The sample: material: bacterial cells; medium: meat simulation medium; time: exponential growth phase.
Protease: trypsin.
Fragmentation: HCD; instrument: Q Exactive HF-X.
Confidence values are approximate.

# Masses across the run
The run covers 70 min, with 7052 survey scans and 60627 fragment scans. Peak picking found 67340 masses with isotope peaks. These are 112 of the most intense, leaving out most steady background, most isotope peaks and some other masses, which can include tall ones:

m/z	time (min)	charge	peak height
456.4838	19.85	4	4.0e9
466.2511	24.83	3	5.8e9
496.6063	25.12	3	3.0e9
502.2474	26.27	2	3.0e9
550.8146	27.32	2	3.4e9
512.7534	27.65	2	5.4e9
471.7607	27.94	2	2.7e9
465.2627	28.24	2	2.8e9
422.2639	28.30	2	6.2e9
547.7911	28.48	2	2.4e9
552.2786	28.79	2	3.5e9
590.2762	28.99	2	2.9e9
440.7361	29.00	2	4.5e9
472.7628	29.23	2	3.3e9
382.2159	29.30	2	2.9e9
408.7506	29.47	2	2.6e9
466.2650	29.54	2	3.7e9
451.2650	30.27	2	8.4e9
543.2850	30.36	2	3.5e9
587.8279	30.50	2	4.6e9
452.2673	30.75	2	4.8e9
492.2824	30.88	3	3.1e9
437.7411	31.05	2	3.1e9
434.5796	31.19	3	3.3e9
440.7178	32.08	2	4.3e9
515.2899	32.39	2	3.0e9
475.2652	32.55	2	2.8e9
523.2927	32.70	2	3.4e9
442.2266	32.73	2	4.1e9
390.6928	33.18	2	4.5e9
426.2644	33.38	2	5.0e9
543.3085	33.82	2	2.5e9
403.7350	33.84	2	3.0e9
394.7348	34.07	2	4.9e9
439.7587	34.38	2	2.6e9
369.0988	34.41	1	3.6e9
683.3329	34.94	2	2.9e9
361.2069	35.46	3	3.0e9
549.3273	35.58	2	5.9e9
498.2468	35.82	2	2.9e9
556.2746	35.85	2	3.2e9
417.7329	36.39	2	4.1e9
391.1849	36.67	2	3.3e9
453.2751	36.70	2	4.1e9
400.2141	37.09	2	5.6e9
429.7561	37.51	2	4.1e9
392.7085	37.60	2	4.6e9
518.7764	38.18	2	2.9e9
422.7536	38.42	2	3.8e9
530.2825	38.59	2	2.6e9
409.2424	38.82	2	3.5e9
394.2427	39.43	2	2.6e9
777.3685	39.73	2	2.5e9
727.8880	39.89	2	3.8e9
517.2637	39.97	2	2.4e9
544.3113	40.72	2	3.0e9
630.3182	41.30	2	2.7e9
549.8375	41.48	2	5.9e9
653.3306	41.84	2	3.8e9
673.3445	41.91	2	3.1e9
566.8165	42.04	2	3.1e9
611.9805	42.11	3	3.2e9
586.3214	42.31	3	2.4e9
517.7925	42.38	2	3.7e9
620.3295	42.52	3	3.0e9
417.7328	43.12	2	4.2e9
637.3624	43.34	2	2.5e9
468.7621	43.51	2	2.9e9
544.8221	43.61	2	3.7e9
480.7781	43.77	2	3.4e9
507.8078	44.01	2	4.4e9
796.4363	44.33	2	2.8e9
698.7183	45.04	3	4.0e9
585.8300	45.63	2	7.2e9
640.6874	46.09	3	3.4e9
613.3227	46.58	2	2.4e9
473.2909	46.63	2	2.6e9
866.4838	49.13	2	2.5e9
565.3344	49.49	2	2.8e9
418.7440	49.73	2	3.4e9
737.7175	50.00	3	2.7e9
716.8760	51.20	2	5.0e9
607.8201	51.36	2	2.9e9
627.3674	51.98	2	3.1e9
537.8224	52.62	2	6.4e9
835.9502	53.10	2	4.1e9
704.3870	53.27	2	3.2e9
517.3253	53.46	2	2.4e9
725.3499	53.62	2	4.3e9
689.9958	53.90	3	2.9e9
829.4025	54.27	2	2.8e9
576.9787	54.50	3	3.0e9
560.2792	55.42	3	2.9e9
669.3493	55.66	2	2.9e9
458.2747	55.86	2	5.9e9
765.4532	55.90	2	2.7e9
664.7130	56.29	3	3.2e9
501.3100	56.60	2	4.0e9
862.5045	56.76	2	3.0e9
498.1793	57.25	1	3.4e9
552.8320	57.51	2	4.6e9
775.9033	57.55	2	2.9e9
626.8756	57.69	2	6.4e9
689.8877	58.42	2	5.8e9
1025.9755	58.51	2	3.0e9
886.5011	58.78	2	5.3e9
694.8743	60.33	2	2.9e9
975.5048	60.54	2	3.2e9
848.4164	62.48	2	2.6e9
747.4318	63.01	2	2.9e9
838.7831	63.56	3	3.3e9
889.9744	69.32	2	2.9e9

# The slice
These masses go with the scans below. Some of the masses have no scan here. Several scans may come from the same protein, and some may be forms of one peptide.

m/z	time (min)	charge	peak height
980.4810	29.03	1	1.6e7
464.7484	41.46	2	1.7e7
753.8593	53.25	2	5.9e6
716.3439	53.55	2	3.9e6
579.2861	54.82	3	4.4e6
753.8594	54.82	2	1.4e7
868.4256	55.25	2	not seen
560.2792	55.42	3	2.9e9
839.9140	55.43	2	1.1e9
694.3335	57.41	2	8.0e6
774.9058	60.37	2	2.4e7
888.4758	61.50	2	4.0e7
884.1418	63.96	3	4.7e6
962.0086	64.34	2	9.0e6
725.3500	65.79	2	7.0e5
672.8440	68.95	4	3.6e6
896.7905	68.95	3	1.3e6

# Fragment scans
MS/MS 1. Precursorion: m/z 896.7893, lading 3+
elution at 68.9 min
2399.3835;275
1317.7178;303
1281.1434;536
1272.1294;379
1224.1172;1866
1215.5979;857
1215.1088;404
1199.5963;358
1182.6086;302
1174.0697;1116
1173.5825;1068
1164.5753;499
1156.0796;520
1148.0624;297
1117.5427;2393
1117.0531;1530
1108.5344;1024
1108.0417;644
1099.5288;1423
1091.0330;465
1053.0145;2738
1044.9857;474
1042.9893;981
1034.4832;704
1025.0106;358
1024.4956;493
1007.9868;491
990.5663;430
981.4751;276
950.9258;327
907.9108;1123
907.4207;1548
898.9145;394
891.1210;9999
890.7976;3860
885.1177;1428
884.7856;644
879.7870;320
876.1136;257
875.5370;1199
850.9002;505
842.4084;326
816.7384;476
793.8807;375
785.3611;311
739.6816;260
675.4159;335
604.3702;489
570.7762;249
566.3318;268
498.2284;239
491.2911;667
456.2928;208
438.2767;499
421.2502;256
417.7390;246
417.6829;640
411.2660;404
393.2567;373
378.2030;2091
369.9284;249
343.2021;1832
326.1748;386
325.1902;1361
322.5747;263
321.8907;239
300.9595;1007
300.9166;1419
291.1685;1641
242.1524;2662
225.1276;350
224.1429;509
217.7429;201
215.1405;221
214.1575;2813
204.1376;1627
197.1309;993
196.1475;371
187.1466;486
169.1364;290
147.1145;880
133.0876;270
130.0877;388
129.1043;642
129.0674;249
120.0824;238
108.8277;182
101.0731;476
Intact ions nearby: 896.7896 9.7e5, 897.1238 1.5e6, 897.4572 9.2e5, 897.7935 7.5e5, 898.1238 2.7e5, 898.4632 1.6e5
Interpreted peaks:
m/z 101.0731: a1
m/z 120.0824: imm F
m/z 129.1043: y1-H2O
m/z 130.0877: y1-NH3
m/z 147.1145: y1
m/z 187.1466: internal-LT-CO
m/z 197.1309: internal-LT-H2O
m/z 204.1376: y2
m/z 214.1575: a2
m/z 215.1405: internal-LT
m/z 224.1429: b2-H2O
m/z 225.1276: b2-NH3
m/z 242.1524: b2
m/z 291.1685: y3
m/z 325.1902: b3-H2O
m/z 326.1748: b3-NH3
m/z 343.2021: b3
m/z 378.2030: y4
m/z 438.2767: b4-H2O
m/z 456.2928: b4
m/z 491.2911: y5
m/z 566.3318: b5-H2O
m/z 570.7762: y11-NH3^2
m/z 604.3702: y6
m/z 675.4159: y7
m/z 785.3611: y15-NH3^2
m/z 793.8807: y15^2
m/z 850.9002: y16^2
m/z 875.5370: y9
m/z 890.7976: prec-H2O^3
m/z 891.1210: prec-NH3^3
m/z 898.9145: y17-NH3^2
m/z 907.4207: y17^2
m/z 990.5663: y10
m/z 1024.4956: y19^2
m/z 1053.0145: y20^2
m/z 1108.0417: y21-H2O^2
m/z 1108.5344: y21-NH3^2
m/z 1117.0531: y21^2
m/z 1164.5753: y22-H2O^2
m/z 1173.5825: y22^2
m/z 1182.6086: b11-NH3
m/z 1215.1088: y23-H2O^2
m/z 1215.5979: y23-NH3^2
m/z 1224.1172: y23^2
m/z 1272.1294: y24-NH3^2
Rank 1: QLTIQGSFINPNAFEDSLALLSSGK with a calcium ion in place of two protons (+37.947 Da); the site is not settled
Reliability: 90%
Competing matches: none
From: Zinc-dependent alcohol dehydrogenase family protein (KII88_01880, A0AB35FY11)

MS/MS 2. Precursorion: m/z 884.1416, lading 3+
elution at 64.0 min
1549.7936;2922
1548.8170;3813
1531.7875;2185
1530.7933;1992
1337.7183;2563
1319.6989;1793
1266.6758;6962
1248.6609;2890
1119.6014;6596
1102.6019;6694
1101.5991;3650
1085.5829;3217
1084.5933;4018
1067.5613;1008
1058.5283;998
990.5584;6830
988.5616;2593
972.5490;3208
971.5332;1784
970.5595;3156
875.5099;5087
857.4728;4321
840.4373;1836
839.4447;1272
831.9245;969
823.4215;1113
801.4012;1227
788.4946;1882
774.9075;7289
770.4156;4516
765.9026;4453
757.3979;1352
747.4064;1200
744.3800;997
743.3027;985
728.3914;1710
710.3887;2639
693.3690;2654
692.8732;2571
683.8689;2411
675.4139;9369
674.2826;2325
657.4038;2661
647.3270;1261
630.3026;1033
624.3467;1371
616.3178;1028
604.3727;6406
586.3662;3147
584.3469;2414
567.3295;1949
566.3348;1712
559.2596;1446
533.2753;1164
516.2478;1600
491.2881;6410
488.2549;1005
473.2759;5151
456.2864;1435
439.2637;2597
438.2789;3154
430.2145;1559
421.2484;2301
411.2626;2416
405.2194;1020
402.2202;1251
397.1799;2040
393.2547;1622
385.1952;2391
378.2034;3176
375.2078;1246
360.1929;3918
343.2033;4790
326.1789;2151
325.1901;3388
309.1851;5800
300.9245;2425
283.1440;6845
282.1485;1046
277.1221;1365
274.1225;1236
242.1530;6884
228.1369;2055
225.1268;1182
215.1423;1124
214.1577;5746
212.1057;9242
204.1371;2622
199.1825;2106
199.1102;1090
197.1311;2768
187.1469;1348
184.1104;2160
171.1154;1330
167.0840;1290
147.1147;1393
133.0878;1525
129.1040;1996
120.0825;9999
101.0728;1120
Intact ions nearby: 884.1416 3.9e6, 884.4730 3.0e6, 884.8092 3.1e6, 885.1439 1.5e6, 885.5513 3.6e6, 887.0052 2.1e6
Compared with scan 1, this peptide measures about 37.94 Da lighter. Shared peaks include that scan's b4, y1, y2, y4, y5, y6, y7 and y10. Shifted by that mass, divided by the ion's charge: that scan's y15^2 to 774.9075, y16^2 to 831.9245.
Interpreted peaks:
m/z 101.0728: a1
m/z 120.0825: imm F
m/z 129.1040: y1-H2O
m/z 147.1147: y1
m/z 184.1104: internal-NP-CO
m/z 187.1469: internal-LT-CO
m/z 197.1311: internal-LT-H2O
m/z 204.1371: y2
m/z 212.1057: internal-NP
m/z 214.1577: a2
m/z 215.1423: internal-LT
m/z 225.1268: b2-NH3
m/z 228.1369: internal-IN
m/z 242.1530: b2
m/z 277.1221: internal-FE
m/z 283.1440: internal-PNA
m/z 325.1901: b3-H2O
m/z 326.1789: b3-NH3
m/z 343.2033: b3
m/z 360.1929: y4-H2O
m/z 375.2078: internal-FIN
m/z 378.2034: y4
m/z 405.2194: internal-GSFI
m/z 430.2145: internal-PNAF
m/z 438.2789: b4-H2O
m/z 439.2637: b4-NH3
m/z 456.2864: b4
m/z 473.2759: y5-H2O
m/z 491.2881: y5
m/z 559.2596: internal-PNAFE
m/z 566.3348: b5-H2O
m/z 584.3469: b5
m/z 586.3662: y6-H2O
m/z 604.3727: y6
m/z 624.3467: b6-NH3
m/z 657.4038: y7-H2O
m/z 674.2826: internal-PNAFED
m/z 675.4139: y7
m/z 710.3887: b7-H2O
m/z 728.3914: b7
m/z 765.9026: y15-H2O^2
m/z 774.9075: y15^2
m/z 788.4946: y8
m/z 823.4215: y16-NH3^2
m/z 831.9245: y16^2
m/z 857.4728: b8-H2O
m/z 970.5595: b9-H2O
m/z 971.5332: b9-NH3
m/z 972.5490: y10-H2O
m/z 988.5616: b9
m/z 990.5584: y10
m/z 1084.5933: b10-H2O
m/z 1085.5829: b10-NH3
m/z 1101.5991: y11-H2O
m/z 1102.6019: b10
m/z 1119.6014: y11
m/z 1248.6609: y12-H2O
m/z 1266.6758: y12
m/z 1319.6989: y13-H2O
m/z 1337.7183: y13
m/z 1530.7933: y15-H2O
m/z 1531.7875: b14
m/z 1548.8170: y15
Rank 1: QLTIQGSFINPNAFEDSLALLSSGK
Reliability: 99%
Competing matches: none
From: Zinc-dependent alcohol dehydrogenase family protein (KII88_01880, A0AB35FY11)

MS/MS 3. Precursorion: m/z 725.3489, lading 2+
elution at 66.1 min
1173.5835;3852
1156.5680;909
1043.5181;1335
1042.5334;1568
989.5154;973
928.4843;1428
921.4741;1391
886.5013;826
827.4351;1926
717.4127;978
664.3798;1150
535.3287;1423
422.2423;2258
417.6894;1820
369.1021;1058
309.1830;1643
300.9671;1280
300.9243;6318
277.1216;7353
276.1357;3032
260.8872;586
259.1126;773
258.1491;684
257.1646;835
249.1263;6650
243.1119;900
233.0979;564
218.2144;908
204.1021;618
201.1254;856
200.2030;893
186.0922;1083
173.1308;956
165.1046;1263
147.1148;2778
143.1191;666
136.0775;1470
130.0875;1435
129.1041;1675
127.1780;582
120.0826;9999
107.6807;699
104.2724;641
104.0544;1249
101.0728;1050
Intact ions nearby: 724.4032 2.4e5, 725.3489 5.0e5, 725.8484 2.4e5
Interpreted peaks:
m/z 101.0728: imm Q
m/z 104.0544: imm M
m/z 120.0826: imm F
m/z 129.1041: y1-H2O
m/z 130.0875: y1-NH3
m/z 136.0775: imm Y
m/z 147.1148: y1
m/z 249.1263: a2
m/z 257.1646: y2-H2O
m/z 258.1491: y2-NH3
m/z 259.1126: b2-H2O
m/z 276.1357: internal-FQ
m/z 277.1216: b2
m/z 422.2423: y3
m/z 535.3287: y4
m/z 664.3798: y5
m/z 827.4351: y6
m/z 928.4843: y7
m/z 1042.5334: y8
m/z 1156.5680: y9-NH3
m/z 1173.5835: y9
Rank 1: FEMNTYEIFQK
Reliability: 99%
Competing matches: none
From: Zinc-dependent alcohol dehydrogenase family protein (KII88_01880, A0AB35FY11)

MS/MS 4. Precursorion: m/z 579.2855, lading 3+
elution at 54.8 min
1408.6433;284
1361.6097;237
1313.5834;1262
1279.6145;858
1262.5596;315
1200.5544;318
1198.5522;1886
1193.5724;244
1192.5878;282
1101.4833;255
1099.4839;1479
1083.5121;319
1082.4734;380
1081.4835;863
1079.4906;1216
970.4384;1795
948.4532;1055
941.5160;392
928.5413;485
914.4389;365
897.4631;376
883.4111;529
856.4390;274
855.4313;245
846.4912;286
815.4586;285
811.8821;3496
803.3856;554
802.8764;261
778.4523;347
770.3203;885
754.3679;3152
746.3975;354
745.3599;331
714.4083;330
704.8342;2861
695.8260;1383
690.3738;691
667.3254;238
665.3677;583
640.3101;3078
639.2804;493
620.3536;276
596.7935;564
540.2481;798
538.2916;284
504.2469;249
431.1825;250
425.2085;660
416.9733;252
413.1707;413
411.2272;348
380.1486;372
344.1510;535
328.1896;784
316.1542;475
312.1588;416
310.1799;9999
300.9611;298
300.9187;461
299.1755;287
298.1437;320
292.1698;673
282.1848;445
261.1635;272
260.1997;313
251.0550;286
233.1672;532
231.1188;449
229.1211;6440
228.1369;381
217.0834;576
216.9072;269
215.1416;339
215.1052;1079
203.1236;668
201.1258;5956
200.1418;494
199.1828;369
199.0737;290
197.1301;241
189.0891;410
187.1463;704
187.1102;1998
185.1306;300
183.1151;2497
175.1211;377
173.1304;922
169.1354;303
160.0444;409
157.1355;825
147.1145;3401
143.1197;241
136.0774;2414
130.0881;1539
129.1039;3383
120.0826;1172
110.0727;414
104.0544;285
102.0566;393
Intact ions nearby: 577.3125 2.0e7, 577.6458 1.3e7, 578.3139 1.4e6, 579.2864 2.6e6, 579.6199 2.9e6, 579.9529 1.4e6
Interpreted peaks:
m/z 102.0566: imm E
m/z 104.0544: imm M
m/z 110.0727: imm H
m/z 129.1039: y1-H2O
m/z 130.0881: y1-NH3
m/z 136.0774: imm Y
m/z 147.1145: y1
m/z 187.1102: internal-DV-CO
m/z 189.0891: internal-ES-CO
m/z 199.0737: internal-ES-H2O
m/z 201.1258: a2
m/z 215.1052: internal-DV
m/z 217.0834: internal-ES
m/z 229.1211: b2
m/z 292.1698: y2-H2O
m/z 298.1437: internal-VES-H2O
m/z 310.1799: y2
m/z 316.1542: internal-VES
m/z 328.1896: b3
m/z 344.1510: internal-DVE
m/z 425.2085: y3
m/z 431.1825: internal-DVES
m/z 538.2916: y4
m/z 540.2481: y8^2
m/z 596.7935: y9^2
m/z 640.3101: y10^2
m/z 695.8260: y11-H2O^2
m/z 704.8342: y11^2
m/z 745.3599: y12-H2O^2
m/z 754.3679: y12^2
m/z 802.8764: y13-H2O^2
m/z 811.8821: y13^2
m/z 948.4532: y7
m/z 1079.4906: y8
m/z 1192.5878: y9
m/z 1198.5522: b10
m/z 1279.6145: y10
Rank 1: LDVESLMSH[Carbamidomethyl]ELDYK
Reliability: 70%
Competing matches: something else (prob. 30%)
From: Zinc-dependent alcohol dehydrogenase family protein (KII88_01880, A0AB35FY11), if the peptide is right

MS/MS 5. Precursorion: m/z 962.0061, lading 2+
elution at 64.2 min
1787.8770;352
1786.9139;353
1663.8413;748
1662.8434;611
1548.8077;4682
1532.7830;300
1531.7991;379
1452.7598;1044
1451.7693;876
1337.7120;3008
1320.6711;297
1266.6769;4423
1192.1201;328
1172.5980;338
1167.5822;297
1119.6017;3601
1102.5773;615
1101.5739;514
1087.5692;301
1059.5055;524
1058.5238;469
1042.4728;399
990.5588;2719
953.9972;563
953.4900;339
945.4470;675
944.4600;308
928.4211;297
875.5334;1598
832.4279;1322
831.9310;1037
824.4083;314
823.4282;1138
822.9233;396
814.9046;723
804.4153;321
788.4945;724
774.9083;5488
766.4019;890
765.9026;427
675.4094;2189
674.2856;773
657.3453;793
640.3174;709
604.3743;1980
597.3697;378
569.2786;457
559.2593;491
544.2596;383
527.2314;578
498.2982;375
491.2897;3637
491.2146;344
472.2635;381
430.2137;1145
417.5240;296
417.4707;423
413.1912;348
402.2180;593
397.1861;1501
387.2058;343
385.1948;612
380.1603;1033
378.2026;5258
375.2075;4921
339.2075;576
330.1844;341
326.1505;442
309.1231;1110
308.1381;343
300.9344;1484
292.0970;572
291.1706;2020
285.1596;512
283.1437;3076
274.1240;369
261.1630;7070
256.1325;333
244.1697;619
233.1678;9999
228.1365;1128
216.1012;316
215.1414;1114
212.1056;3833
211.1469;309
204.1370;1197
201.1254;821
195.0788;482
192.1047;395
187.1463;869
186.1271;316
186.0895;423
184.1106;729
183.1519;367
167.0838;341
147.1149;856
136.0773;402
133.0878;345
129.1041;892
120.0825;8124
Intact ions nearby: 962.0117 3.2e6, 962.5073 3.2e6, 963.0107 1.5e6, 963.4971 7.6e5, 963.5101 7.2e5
Relative to scan 2, this peptide measures about 727.41 Da lighter. Shared peaks include that scan's y8, y10, y11, y12, y13, y15, y15^2 and y16^2. Shifted by that mass: scan 2's b9 to 261.1630 (b2 here).
Interpreted peaks:
m/z 120.0825: imm F
m/z 129.1041: y1-H2O
m/z 147.1149: y1
m/z 184.1106: internal-NP-CO
m/z 186.0895: internal-NA
m/z 186.1271: y2-H2O
m/z 201.1254: internal-SL
m/z 204.1370: y2
m/z 212.1056: internal-NP
m/z 228.1365: internal-IN
m/z 233.1678: a2
m/z 261.1630: b2
m/z 283.1437: internal-PNA
m/z 291.1706: y3
m/z 326.1505: internal-NPN
m/z 375.2075: b3
m/z 378.2026: y4
m/z 397.1861: internal-NPNA
m/z 430.2137: internal-PNAF
m/z 472.2635: b4
m/z 491.2897: y5
m/z 559.2593: internal-PNAFE
m/z 569.2786: b5-NH3
m/z 604.3743: y6
m/z 640.3174: b6-NH3
m/z 657.3453: b6
m/z 674.2856: internal-PNAFED
m/z 675.4094: y7
m/z 765.9026: y15-H2O^2
m/z 766.4019: y15-NH3^2
m/z 774.9083: y15^2
m/z 788.4945: y8
m/z 804.4153: b7
m/z 822.9233: y16-H2O^2
m/z 831.9310: y16^2
m/z 832.4279: y16^2 iso1
m/z 875.5334: y9
m/z 953.4900: prec-NH3^2
m/z 953.9972: prec-NH3^2 iso1
m/z 990.5588: y10
m/z 1102.5773: y11-NH3
m/z 1119.6017: y11
m/z 1266.6769: y12
m/z 1320.6711: y13-NH3
m/z 1337.7120: y13
m/z 1451.7693: y14
m/z 1531.7991: y15-NH3
m/z 1548.8077: y15
m/z 1662.8434: y16
m/z 1663.8413: y16 iso1
Rank 1: FINPNAFEDSLALLSSGK
Reliability: 99%
Competing matches: none
From: Zinc-dependent alcohol dehydrogenase family protein (KII88_01880, A0AB35FY11)

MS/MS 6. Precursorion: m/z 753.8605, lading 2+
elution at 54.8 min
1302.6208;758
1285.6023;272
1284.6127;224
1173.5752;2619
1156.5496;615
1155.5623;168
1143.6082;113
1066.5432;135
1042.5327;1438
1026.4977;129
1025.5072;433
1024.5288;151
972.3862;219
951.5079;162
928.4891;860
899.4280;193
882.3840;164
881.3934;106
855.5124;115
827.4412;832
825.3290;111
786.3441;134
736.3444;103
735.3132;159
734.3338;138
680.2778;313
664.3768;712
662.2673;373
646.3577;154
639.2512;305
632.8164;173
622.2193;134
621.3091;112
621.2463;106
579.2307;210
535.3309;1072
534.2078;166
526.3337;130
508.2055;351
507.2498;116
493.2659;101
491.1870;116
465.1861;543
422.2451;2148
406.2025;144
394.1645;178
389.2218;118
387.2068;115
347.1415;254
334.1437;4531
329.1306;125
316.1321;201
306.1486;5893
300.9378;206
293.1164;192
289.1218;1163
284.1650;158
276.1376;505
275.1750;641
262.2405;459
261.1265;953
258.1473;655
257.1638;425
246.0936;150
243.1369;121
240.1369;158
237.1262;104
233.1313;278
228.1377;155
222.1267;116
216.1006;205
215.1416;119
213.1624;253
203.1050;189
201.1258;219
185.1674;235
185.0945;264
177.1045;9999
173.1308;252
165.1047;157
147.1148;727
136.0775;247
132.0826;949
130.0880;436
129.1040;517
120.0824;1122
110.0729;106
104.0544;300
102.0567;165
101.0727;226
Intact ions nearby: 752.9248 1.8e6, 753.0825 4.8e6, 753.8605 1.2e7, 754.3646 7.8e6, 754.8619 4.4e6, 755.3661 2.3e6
Relative to scan 3, this peptide measures about 57.02 Da heavier. The peaks in common include that scan's y1, y3, y4, y5, y6, y7, y8 and y9. Shifted by that mass: scan 3's b2 to 334.1437.
Interpreted peaks:
m/z 101.0727: imm Q
m/z 102.0567: imm E
m/z 104.0544: imm M
m/z 120.0824: imm F
m/z 129.1040: y1-H2O
m/z 130.0880: y1-NH3
m/z 136.0775: imm Y
m/z 147.1148: y1
m/z 177.1045: a1
m/z 215.1416: internal-EI-CO
m/z 216.1006: internal-NT
m/z 243.1369: internal-EI
m/z 246.0936: internal-MN
m/z 257.1638: y2-H2O
m/z 258.1473: y2-NH3
m/z 275.1750: y2
m/z 276.1376: internal-FQ
m/z 293.1164: internal-YE
m/z 306.1486: a2
m/z 316.1321: b2-H2O
m/z 329.1306: internal-MNT-H2O
m/z 334.1437: b2
m/z 347.1415: internal-MNT
m/z 389.2218: internal-IFQ
m/z 394.1645: internal-TYE
m/z 406.2025: internal-YEI
m/z 422.2451: y3
m/z 465.1861: b3
m/z 507.2498: internal-TYEI
m/z 535.3309: y4
m/z 579.2307: b4
m/z 646.3577: y5-H2O
m/z 662.2673: b5-H2O
m/z 664.3768: y5
m/z 680.2778: b5
m/z 825.3290: b6-H2O
m/z 827.4412: y6
m/z 928.4891: y7
m/z 972.3862: b7
m/z 1024.5288: y8-H2O
m/z 1025.5072: y8-NH3
m/z 1042.5327: y8
m/z 1155.5623: y9-H2O
m/z 1156.5496: y9-NH3
m/z 1173.5752: y9
m/z 1284.6127: y10-H2O
m/z 1285.6023: y10-NH3
m/z 1302.6208: y10
Rank 1: [Carbamidomethyl]-FEMNTYEIFQK
Reliability: 80%
Competing matches: something else (prob. 20%)
From: Zinc-dependent alcohol dehydrogenase family protein (KII88_01880, A0AB35FY11), if the peptide is right

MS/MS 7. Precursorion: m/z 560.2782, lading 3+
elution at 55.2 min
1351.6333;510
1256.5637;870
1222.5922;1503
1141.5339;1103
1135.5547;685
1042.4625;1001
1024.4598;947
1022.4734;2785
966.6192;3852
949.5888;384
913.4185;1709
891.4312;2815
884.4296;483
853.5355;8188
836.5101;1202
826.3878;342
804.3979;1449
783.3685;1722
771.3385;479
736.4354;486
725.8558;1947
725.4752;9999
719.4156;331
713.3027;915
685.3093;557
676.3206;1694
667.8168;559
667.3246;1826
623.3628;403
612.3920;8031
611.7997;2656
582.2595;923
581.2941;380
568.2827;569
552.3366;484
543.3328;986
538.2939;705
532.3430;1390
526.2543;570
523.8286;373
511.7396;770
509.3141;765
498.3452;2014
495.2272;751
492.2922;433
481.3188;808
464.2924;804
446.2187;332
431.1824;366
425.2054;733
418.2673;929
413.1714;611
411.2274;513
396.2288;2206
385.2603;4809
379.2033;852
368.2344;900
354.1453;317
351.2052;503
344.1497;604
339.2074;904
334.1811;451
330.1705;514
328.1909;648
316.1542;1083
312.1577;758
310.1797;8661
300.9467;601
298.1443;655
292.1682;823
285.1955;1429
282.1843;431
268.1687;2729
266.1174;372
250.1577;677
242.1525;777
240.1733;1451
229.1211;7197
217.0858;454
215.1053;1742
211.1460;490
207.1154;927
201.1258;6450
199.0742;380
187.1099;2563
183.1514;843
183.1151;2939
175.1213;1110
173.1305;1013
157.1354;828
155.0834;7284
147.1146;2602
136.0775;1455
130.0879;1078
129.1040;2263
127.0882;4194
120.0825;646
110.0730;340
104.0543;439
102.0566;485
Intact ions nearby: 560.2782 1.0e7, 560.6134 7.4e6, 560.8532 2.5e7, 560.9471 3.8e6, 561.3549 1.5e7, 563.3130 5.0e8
Interpreted peaks:
m/z 102.0566: imm E
m/z 104.0543: imm M
m/z 110.0730: imm H
m/z 129.1040: y1-H2O
m/z 130.0879: y1-NH3
m/z 136.0775: imm Y
m/z 147.1146: y1
m/z 201.1258: a2
m/z 229.1211: b2
m/z 292.1682: y2-H2O
m/z 298.1443: internal-VES-H2O
m/z 310.1797: y2
m/z 312.1577: internal-ESL-H2O
m/z 316.1542: internal-VES
m/z 328.1909: b3
m/z 330.1705: internal-ESL
m/z 344.1497: internal-DVE
m/z 354.1453: internal-SHE
m/z 425.2054: y3
m/z 431.1824: internal-DVES
m/z 446.2187: y7^2
m/z 495.2272: internal-HELD
m/z 511.7396: y8^2
m/z 526.2543: b5-H2O
m/z 538.2939: y4
m/z 568.2827: y9^2
m/z 611.7997: y10^2
m/z 676.3206: y11^2
m/z 725.8558: y12^2
m/z 783.3685: y13^2
m/z 804.3979: y6
m/z 891.4312: y7
m/z 1022.4734: y8
m/z 1135.5547: y9
m/z 1141.5339: b10
m/z 1222.5922: y10
m/z 1351.6333: y11
Rank 1: LDVESLMSHELDYK
Reliability: 99%
Competing matches: none
From: Zinc-dependent alcohol dehydrogenase family protein (KII88_01880, A0AB35FY11)
Further peaks fit a co-eluting peptide: GPLQINLPLR [z=2] - b2 155.0834, y1 175.1213, b3 268.1687, y3 385.2603, b4 396.2288, y4 498.3452, b5 509.3141, y5 612.3920, b6 623.3628, y6 725.4752, y7 853.5355, y8 966.6192

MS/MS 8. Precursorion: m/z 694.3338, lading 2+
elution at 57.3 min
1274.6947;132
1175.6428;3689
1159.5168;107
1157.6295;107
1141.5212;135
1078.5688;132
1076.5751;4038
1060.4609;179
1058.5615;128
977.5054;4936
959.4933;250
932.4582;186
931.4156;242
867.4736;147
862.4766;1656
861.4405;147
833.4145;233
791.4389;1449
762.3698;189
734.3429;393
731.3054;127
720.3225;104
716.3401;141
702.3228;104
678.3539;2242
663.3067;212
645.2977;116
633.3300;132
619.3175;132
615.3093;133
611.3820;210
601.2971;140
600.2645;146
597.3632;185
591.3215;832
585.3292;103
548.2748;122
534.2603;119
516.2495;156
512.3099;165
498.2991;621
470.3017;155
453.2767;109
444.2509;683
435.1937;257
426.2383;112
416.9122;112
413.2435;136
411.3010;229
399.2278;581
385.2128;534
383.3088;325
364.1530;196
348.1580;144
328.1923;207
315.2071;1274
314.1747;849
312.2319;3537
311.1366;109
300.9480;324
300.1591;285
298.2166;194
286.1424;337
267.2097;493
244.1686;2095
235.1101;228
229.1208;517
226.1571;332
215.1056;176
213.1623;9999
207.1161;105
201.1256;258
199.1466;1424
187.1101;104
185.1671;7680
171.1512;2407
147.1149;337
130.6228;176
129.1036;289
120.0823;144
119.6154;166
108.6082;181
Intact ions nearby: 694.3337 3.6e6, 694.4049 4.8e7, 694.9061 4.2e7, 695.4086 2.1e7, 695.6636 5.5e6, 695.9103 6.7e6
Interpreted peaks:
m/z 201.1256: a2
m/z 229.1208: b2
m/z 328.1923: b3
m/z 600.2645: y5
m/z 731.3054: y6
m/z 931.4156: y8
m/z 1060.4609: y9
m/z 1141.5212: b10
m/z 1159.5168: y10
Rank 1: LDVESLMSHELD
Reliability: 50%
Competing matches: something else (prob. 50%)
From: Zinc-dependent alcohol dehydrogenase family protein (KII88_01880, A0AB35FY11), if the peptide is right

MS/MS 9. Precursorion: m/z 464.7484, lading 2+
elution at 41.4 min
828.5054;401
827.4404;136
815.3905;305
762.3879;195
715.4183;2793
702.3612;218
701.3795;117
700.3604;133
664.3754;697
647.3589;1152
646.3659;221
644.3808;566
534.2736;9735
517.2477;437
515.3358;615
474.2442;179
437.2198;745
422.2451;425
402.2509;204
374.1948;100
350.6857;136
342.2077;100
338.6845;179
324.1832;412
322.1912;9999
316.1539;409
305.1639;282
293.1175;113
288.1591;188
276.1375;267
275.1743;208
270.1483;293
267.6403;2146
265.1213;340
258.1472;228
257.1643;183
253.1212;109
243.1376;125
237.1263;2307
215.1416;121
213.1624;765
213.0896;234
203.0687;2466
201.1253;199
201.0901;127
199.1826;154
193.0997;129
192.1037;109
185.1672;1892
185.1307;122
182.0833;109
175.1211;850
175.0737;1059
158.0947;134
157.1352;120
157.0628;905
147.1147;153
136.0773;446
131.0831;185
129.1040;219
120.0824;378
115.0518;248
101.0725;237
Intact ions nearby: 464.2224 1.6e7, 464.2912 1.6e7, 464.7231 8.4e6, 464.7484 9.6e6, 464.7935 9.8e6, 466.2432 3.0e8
Relative to scan 3, the neutral mass is about 521.20 Da lighter. Recurring here: that scan's y1, y3, y5 and y6.
Interpreted peaks:
m/z 101.0725: imm Q
m/z 120.0824: imm F
m/z 129.1040: y1-H2O
m/z 136.0773: imm Y
m/z 147.1147: y1
m/z 237.1263: a2
m/z 257.1643: y2-H2O
m/z 258.1472: y2-NH3
m/z 265.1213: b2
m/z 275.1743: y2
m/z 422.2451: y3
m/z 646.3659: y5-H2O
m/z 664.3754: y5
m/z 827.4404: y6
Rank 1: TYEIFQK
Reliability: 75%
Competing matches: something else (prob. 25%)
From: Zinc-dependent alcohol dehydrogenase family protein (KII88_01880, A0AB35FY11), if the peptide is right

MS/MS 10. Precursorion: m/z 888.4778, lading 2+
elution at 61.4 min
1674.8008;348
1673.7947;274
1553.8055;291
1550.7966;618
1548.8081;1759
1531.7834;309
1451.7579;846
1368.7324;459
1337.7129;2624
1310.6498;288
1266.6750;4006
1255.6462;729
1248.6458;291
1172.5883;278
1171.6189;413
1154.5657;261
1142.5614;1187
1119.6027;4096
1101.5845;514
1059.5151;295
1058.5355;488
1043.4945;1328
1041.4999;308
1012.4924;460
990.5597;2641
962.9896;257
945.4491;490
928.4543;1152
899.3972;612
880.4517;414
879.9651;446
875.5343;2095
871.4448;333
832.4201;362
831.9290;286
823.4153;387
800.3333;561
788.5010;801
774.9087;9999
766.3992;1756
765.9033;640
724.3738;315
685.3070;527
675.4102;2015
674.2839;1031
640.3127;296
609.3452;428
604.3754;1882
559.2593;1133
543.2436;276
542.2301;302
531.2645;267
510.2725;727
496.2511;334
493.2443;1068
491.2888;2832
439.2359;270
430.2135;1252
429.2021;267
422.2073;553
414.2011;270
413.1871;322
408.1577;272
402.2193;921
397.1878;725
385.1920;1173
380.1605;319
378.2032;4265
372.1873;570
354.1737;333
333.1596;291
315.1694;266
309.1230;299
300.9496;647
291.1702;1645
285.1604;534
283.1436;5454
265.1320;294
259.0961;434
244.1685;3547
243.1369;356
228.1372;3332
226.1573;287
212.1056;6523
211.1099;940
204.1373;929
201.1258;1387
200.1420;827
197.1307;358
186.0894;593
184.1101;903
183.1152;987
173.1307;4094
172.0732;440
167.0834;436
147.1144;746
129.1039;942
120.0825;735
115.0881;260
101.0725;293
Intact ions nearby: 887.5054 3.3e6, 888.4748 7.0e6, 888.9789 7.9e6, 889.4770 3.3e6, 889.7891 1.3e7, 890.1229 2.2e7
Compared with scan 5, the neutral mass is about 147.06 Da lighter. The peaks in common include scan 5's y10, y11, y12, y13, y14, y15, y15^2 and y16^2.
Interpreted peaks:
m/z 120.0825: imm F
m/z 129.1039: y1-H2O
m/z 147.1144: y1
m/z 173.1307: internal-SL-CO
m/z 183.1152: internal-SL-H2O
m/z 184.1101: internal-NP-CO
m/z 186.0894: internal-NA
m/z 200.1420: a2
m/z 201.1258: internal-SL
m/z 204.1373: y2
m/z 211.1099: b2-NH3
m/z 212.1056: internal-NP
m/z 228.1372: b2
m/z 283.1436: internal-PNA
m/z 291.1702: y3
m/z 333.1596: internal-NAF
m/z 378.2032: y4
m/z 397.1878: internal-NPNA
m/z 422.2073: b4-NH3
m/z 430.2135: internal-PNAF
m/z 439.2359: b4
m/z 491.2888: y5
m/z 493.2443: b5-NH3
m/z 510.2725: b5
m/z 559.2593: internal-PNAFE
m/z 604.3754: y6
m/z 640.3127: b6-NH3
m/z 674.2839: internal-PNAFED
m/z 675.4102: y7
m/z 765.9033: y15-H2O^2
m/z 766.3992: y15-NH3^2
m/z 774.9087: y15^2
m/z 788.5010: y8
m/z 823.4153: y16-NH3^2
m/z 831.9290: y16^2
m/z 875.5343: y9
m/z 879.9651: prec-NH3^2
m/z 990.5597: y10
m/z 1101.5845: y11-H2O
m/z 1119.6027: y11
m/z 1154.5657: b11-H2O
m/z 1266.6750: y12
m/z 1337.7129: y13
m/z 1451.7579: y14
m/z 1531.7834: y15-NH3
m/z 1548.8081: y15
Rank 1: INPNAFEDSLALLSSGK
Reliability: 99%
Competing matches: none
From: Zinc-dependent alcohol dehydrogenase family protein (KII88_01880, A0AB35FY11)

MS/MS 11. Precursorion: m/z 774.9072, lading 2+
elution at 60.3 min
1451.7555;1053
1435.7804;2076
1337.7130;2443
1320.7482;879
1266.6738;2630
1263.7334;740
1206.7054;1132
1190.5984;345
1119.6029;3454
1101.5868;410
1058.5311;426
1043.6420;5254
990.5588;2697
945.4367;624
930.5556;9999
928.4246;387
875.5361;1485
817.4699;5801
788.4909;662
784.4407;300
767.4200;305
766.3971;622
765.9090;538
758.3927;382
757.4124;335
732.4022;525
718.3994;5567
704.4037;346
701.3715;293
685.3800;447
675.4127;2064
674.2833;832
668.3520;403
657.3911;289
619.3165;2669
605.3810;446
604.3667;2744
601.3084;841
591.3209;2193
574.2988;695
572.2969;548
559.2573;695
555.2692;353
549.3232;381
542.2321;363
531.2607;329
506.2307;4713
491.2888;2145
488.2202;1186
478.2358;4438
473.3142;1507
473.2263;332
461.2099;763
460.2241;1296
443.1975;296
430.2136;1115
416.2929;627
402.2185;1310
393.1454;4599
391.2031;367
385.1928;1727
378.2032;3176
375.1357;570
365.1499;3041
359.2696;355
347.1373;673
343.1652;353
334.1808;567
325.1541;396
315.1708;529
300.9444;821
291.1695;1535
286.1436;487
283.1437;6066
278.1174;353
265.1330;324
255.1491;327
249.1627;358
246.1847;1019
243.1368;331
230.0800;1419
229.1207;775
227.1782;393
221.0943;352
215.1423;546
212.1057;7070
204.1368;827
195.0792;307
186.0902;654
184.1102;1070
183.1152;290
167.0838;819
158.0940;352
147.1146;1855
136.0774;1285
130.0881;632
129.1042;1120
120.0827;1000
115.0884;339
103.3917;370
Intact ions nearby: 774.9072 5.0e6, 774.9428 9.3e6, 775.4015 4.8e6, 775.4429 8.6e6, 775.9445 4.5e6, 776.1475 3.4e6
Against scan 10, this peptide measures about 227.14 Da lighter. The peaks in common include scan 10's y7, y8, y9, y10, y11, y12, y13 and y14.
Interpreted peaks:
m/z 120.0827: imm F
m/z 129.1042: y1-H2O
m/z 130.0881: y1-NH3
m/z 147.1146: y1
m/z 184.1102: a2
m/z 195.0792: b2-NH3
m/z 204.1368: y2
m/z 212.1057: b2
m/z 255.1491: a3
m/z 265.1330: b3-H2O
m/z 283.1437: b3
m/z 291.1695: y3
m/z 378.2032: y4
m/z 402.2185: a4
m/z 430.2136: b4
m/z 491.2888: y5
m/z 531.2607: a5
m/z 542.2321: b5-NH3
m/z 559.2573: b5
m/z 674.2833: b6
m/z 675.4127: y7
m/z 765.9090: prec-H2O^2
m/z 766.3971: prec-NH3^2
m/z 788.4909: y8
m/z 875.5361: y9
m/z 928.4246: b9-NH3
m/z 945.4367: b9
m/z 990.5588: y10
m/z 1058.5311: b10
m/z 1101.5868: y11-H2O
m/z 1119.6029: y11
m/z 1266.6738: y12
m/z 1337.7130: y13
m/z 1451.7555: y14
Rank 1: PNAFEDSLALLSSGK
Reliability: 99%
Competing matches: none
From: Zinc-dependent alcohol dehydrogenase family protein (KII88_01880, A0AB35FY11)

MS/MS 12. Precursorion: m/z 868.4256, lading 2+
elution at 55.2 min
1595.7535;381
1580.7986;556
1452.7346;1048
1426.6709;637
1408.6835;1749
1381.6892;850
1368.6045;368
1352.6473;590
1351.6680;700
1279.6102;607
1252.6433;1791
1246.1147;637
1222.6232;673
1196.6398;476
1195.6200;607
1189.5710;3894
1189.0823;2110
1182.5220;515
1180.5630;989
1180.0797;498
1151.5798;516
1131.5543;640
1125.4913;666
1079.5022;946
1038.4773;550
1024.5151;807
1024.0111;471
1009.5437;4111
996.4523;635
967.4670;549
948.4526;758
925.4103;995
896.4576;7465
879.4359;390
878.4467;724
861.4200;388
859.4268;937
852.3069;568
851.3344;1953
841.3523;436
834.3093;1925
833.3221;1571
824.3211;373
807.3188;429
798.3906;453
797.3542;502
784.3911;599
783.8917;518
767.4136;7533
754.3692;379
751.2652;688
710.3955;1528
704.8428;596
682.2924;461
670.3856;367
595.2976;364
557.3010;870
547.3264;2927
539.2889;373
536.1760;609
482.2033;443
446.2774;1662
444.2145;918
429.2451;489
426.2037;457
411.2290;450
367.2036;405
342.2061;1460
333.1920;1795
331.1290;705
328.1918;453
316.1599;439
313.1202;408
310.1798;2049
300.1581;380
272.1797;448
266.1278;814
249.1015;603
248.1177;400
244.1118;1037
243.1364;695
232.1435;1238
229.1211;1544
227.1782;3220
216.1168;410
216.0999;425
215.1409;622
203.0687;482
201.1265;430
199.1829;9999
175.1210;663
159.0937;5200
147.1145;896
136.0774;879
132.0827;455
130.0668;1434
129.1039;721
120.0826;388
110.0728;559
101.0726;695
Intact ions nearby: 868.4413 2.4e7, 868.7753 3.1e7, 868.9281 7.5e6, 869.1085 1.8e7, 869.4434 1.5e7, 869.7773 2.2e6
Interpreted peaks:
m/z 110.0728: imm H
m/z 129.1039: y1-H2O
m/z 136.0774: imm Y
m/z 147.1145: y1
m/z 201.1265: a2
m/z 229.1211: b2
m/z 310.1798: y2
m/z 328.1918: b3
m/z 754.3692: y12^2
m/z 859.4268: prec-H2O^2
m/z 861.4200: y6
m/z 948.4526: y7
m/z 1079.5022: y8
m/z 1279.6102: y10
m/z 1426.6709: b12
Rank 1: LDVESLMSH[Carbamidomethyl]ELDYK
Reliability: 30%
Competing matches: something else (prob. 70%)
From: Zinc-dependent alcohol dehydrogenase family protein (KII88_01880, A0AB35FY11), if the peptide is right

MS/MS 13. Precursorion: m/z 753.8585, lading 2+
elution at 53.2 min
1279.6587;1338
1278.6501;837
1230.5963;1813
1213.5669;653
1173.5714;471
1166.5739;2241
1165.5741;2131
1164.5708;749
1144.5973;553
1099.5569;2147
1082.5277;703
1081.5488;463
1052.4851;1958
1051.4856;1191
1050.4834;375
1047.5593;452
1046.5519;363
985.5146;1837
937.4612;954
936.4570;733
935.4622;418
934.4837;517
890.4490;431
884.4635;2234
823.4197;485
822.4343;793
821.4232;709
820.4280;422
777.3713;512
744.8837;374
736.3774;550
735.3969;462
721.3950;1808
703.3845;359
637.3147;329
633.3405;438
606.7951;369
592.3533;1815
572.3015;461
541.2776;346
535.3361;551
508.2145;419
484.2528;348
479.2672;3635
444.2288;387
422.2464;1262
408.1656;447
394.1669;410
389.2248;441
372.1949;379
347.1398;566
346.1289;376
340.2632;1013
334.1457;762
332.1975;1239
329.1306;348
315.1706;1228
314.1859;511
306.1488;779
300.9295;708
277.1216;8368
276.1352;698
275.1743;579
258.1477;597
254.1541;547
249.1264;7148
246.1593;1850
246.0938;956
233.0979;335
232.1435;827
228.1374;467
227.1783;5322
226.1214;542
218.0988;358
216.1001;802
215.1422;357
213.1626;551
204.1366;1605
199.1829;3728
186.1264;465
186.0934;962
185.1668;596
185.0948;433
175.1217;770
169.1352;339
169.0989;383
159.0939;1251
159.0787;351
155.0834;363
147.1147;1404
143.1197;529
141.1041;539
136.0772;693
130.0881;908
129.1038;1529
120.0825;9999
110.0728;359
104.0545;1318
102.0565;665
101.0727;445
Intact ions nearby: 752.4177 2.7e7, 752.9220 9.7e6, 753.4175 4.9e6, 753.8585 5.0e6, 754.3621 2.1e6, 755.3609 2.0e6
Interpreted peaks:
m/z 101.0727: imm Q
m/z 102.0565: imm E
m/z 104.0545: imm M
m/z 120.0825: imm F
m/z 136.0772: imm Y
m/z 186.1264: y1-H2O
m/z 204.1366: y1
m/z 216.1001: internal-NT
m/z 218.0988: internal-MN-CO
m/z 246.0938: internal-MN
m/z 249.1264: a2
m/z 277.1216: b2
m/z 314.1859: y2-H2O
m/z 315.1706: y2-NH3
m/z 332.1975: y2
m/z 389.2248: internal-IFQ
m/z 394.1669: internal-TYE
m/z 408.1656: b3
m/z 479.2672: y3
m/z 484.2528: y7-H2O^2
m/z 508.2145: internal-NTYE
m/z 541.2776: y8-H2O^2
m/z 592.3533: y4
m/z 606.7951: y9-H2O^2
m/z 703.3845: y5-H2O
m/z 721.3950: y5
m/z 884.4635: y6
m/z 985.5146: y7
m/z 1081.5488: y8-H2O
m/z 1082.5277: y8-NH3
m/z 1099.5569: y8
m/z 1213.5669: y9-NH3
m/z 1230.5963: y9
Rank 1: FEMNTYEIFQK[Carbamidomethyl]
Reliability: 30%
Competing matches: something else (prob. 70%)
From: Zinc-dependent alcohol dehydrogenase family protein (KII88_01880, A0AB35FY11), if the peptide is right

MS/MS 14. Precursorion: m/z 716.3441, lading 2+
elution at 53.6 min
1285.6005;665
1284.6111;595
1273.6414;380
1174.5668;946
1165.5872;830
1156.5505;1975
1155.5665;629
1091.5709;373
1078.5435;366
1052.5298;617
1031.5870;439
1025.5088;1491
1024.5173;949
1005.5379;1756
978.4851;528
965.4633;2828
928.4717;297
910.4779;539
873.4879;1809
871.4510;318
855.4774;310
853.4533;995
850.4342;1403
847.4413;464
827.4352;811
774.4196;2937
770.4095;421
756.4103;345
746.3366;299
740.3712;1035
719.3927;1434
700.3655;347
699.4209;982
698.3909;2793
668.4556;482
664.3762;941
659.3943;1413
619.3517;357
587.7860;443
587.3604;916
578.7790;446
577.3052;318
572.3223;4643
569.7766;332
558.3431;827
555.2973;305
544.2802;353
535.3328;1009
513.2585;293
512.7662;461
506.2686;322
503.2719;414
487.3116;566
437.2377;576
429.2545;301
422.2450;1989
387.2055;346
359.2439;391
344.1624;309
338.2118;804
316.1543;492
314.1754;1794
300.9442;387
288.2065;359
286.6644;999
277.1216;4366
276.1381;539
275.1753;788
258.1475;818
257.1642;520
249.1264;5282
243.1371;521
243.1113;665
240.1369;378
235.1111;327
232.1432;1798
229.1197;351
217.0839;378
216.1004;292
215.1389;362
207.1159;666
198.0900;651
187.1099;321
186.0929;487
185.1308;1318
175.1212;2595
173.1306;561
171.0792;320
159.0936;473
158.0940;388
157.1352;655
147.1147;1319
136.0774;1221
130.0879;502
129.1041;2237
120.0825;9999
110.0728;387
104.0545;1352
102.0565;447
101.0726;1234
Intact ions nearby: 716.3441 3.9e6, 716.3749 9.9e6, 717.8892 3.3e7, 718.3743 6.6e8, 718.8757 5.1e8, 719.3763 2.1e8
Relative to scan 3, the neutral mass is about 18.01 Da lighter. Shared peaks include scan 3's b2, y1, y3, y4, y5 and y6. Shifted by that mass: scan 3's y7 to 910.4779, y8 to 1024.5173, y9 to 1155.5665.
Interpreted peaks:
m/z 101.0726: imm Q
m/z 102.0565: imm E
m/z 104.0545: imm M
m/z 120.0825: imm F
m/z 129.1041: y1-H2O
m/z 130.0879: y1-NH3
m/z 136.0774: imm Y
m/z 147.1147: y1
m/z 249.1264: a2
m/z 257.1642: y2-H2O
m/z 258.1475: y2-NH3
m/z 275.1753: y2
m/z 277.1216: b2
m/z 422.2450: y3
m/z 512.7662: y8^2
m/z 535.3328: y4
m/z 569.7766: y9-NH3^2
m/z 664.3762: y5
m/z 827.4352: y6
m/z 910.4779: y7
m/z 1024.5173: y8
m/z 1155.5665: y9
m/z 1284.6111: y10
Rank 1: FEMNT[Dehydrated]YEIFQK
Reliability: 90%
Competing matches: none
From: Zinc-dependent alcohol dehydrogenase family protein (KII88_01880, A0AB35FY11)

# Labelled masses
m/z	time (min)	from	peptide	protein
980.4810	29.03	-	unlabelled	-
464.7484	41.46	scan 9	TYEIFQK (uncertain)	Zinc-dependent alcohol dehydrogenase family protein (A0AB35FY11), if the peptide is right
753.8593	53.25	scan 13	FEMNTYEIFQK[Carbamidomethyl] (only a guess)	Zinc-dependent alcohol dehydrogenase family protein (A0AB35FY11), if the peptide is right
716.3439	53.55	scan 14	FEMNT[Dehydrated]YEIFQK	Zinc-dependent alcohol dehydrogenase family protein (A0AB35FY11)
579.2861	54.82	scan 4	LDVESLMSH[Carbamidomethyl]ELDYK (uncertain)	Zinc-dependent alcohol dehydrogenase family protein (A0AB35FY11), if the peptide is right
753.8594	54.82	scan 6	[Carbamidomethyl]-FEMNTYEIFQK (uncertain)	Zinc-dependent alcohol dehydrogenase family protein (A0AB35FY11), if the peptide is right
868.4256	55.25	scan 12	LDVESLMSH[Carbamidomethyl]ELDYK (only a guess)	Zinc-dependent alcohol dehydrogenase family protein (A0AB35FY11), if the peptide is right
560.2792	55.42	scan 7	LDVESLMSHELDYK	Zinc-dependent alcohol dehydrogenase family protein (A0AB35FY11)
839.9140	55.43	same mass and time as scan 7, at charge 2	LDVESLMSHELDYK	Zinc-dependent alcohol dehydrogenase family protein (A0AB35FY11)
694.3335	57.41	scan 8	LDVESLMSHELD (only a guess)	Zinc-dependent alcohol dehydrogenase family protein (A0AB35FY11), if the peptide is right
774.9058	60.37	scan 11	PNAFEDSLALLSSGK	Zinc-dependent alcohol dehydrogenase family protein (A0AB35FY11)
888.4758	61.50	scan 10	INPNAFEDSLALLSSGK	Zinc-dependent alcohol dehydrogenase family protein (A0AB35FY11)
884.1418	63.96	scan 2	QLTIQGSFINPNAFEDSLALLSSGK	Zinc-dependent alcohol dehydrogenase family protein (A0AB35FY11)
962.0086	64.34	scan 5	FINPNAFEDSLALLSSGK	Zinc-dependent alcohol dehydrogenase family protein (A0AB35FY11)
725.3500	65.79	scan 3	FEMNTYEIFQK	Zinc-dependent alcohol dehydrogenase family protein (A0AB35FY11)
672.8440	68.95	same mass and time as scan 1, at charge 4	QLTIQGSFINPNAFEDSLALLSSGK with a calcium ion in place of two protons (+37.947 Da) (unlocalised)	Zinc-dependent alcohol dehydrogenase family protein (A0AB35FY11)
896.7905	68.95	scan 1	QLTIQGSFINPNAFEDSLALLSSGK plus a calcium ion in place of two protons (+37.947 Da), site not determined	Zinc-dependent alcohol dehydrogenase family protein (A0AB35FY11)

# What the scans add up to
- Scans 1, 2, 3, 5, 7, 10, 11 and 14: 6 peptides of Zinc-dependent alcohol dehydrogenase family protein (KII88_01880, A0AB35FY11). These scans cover residues 264-313 of its 338 residues. Scans 4, 6, 8, 9, 12 and 13 may belong here too.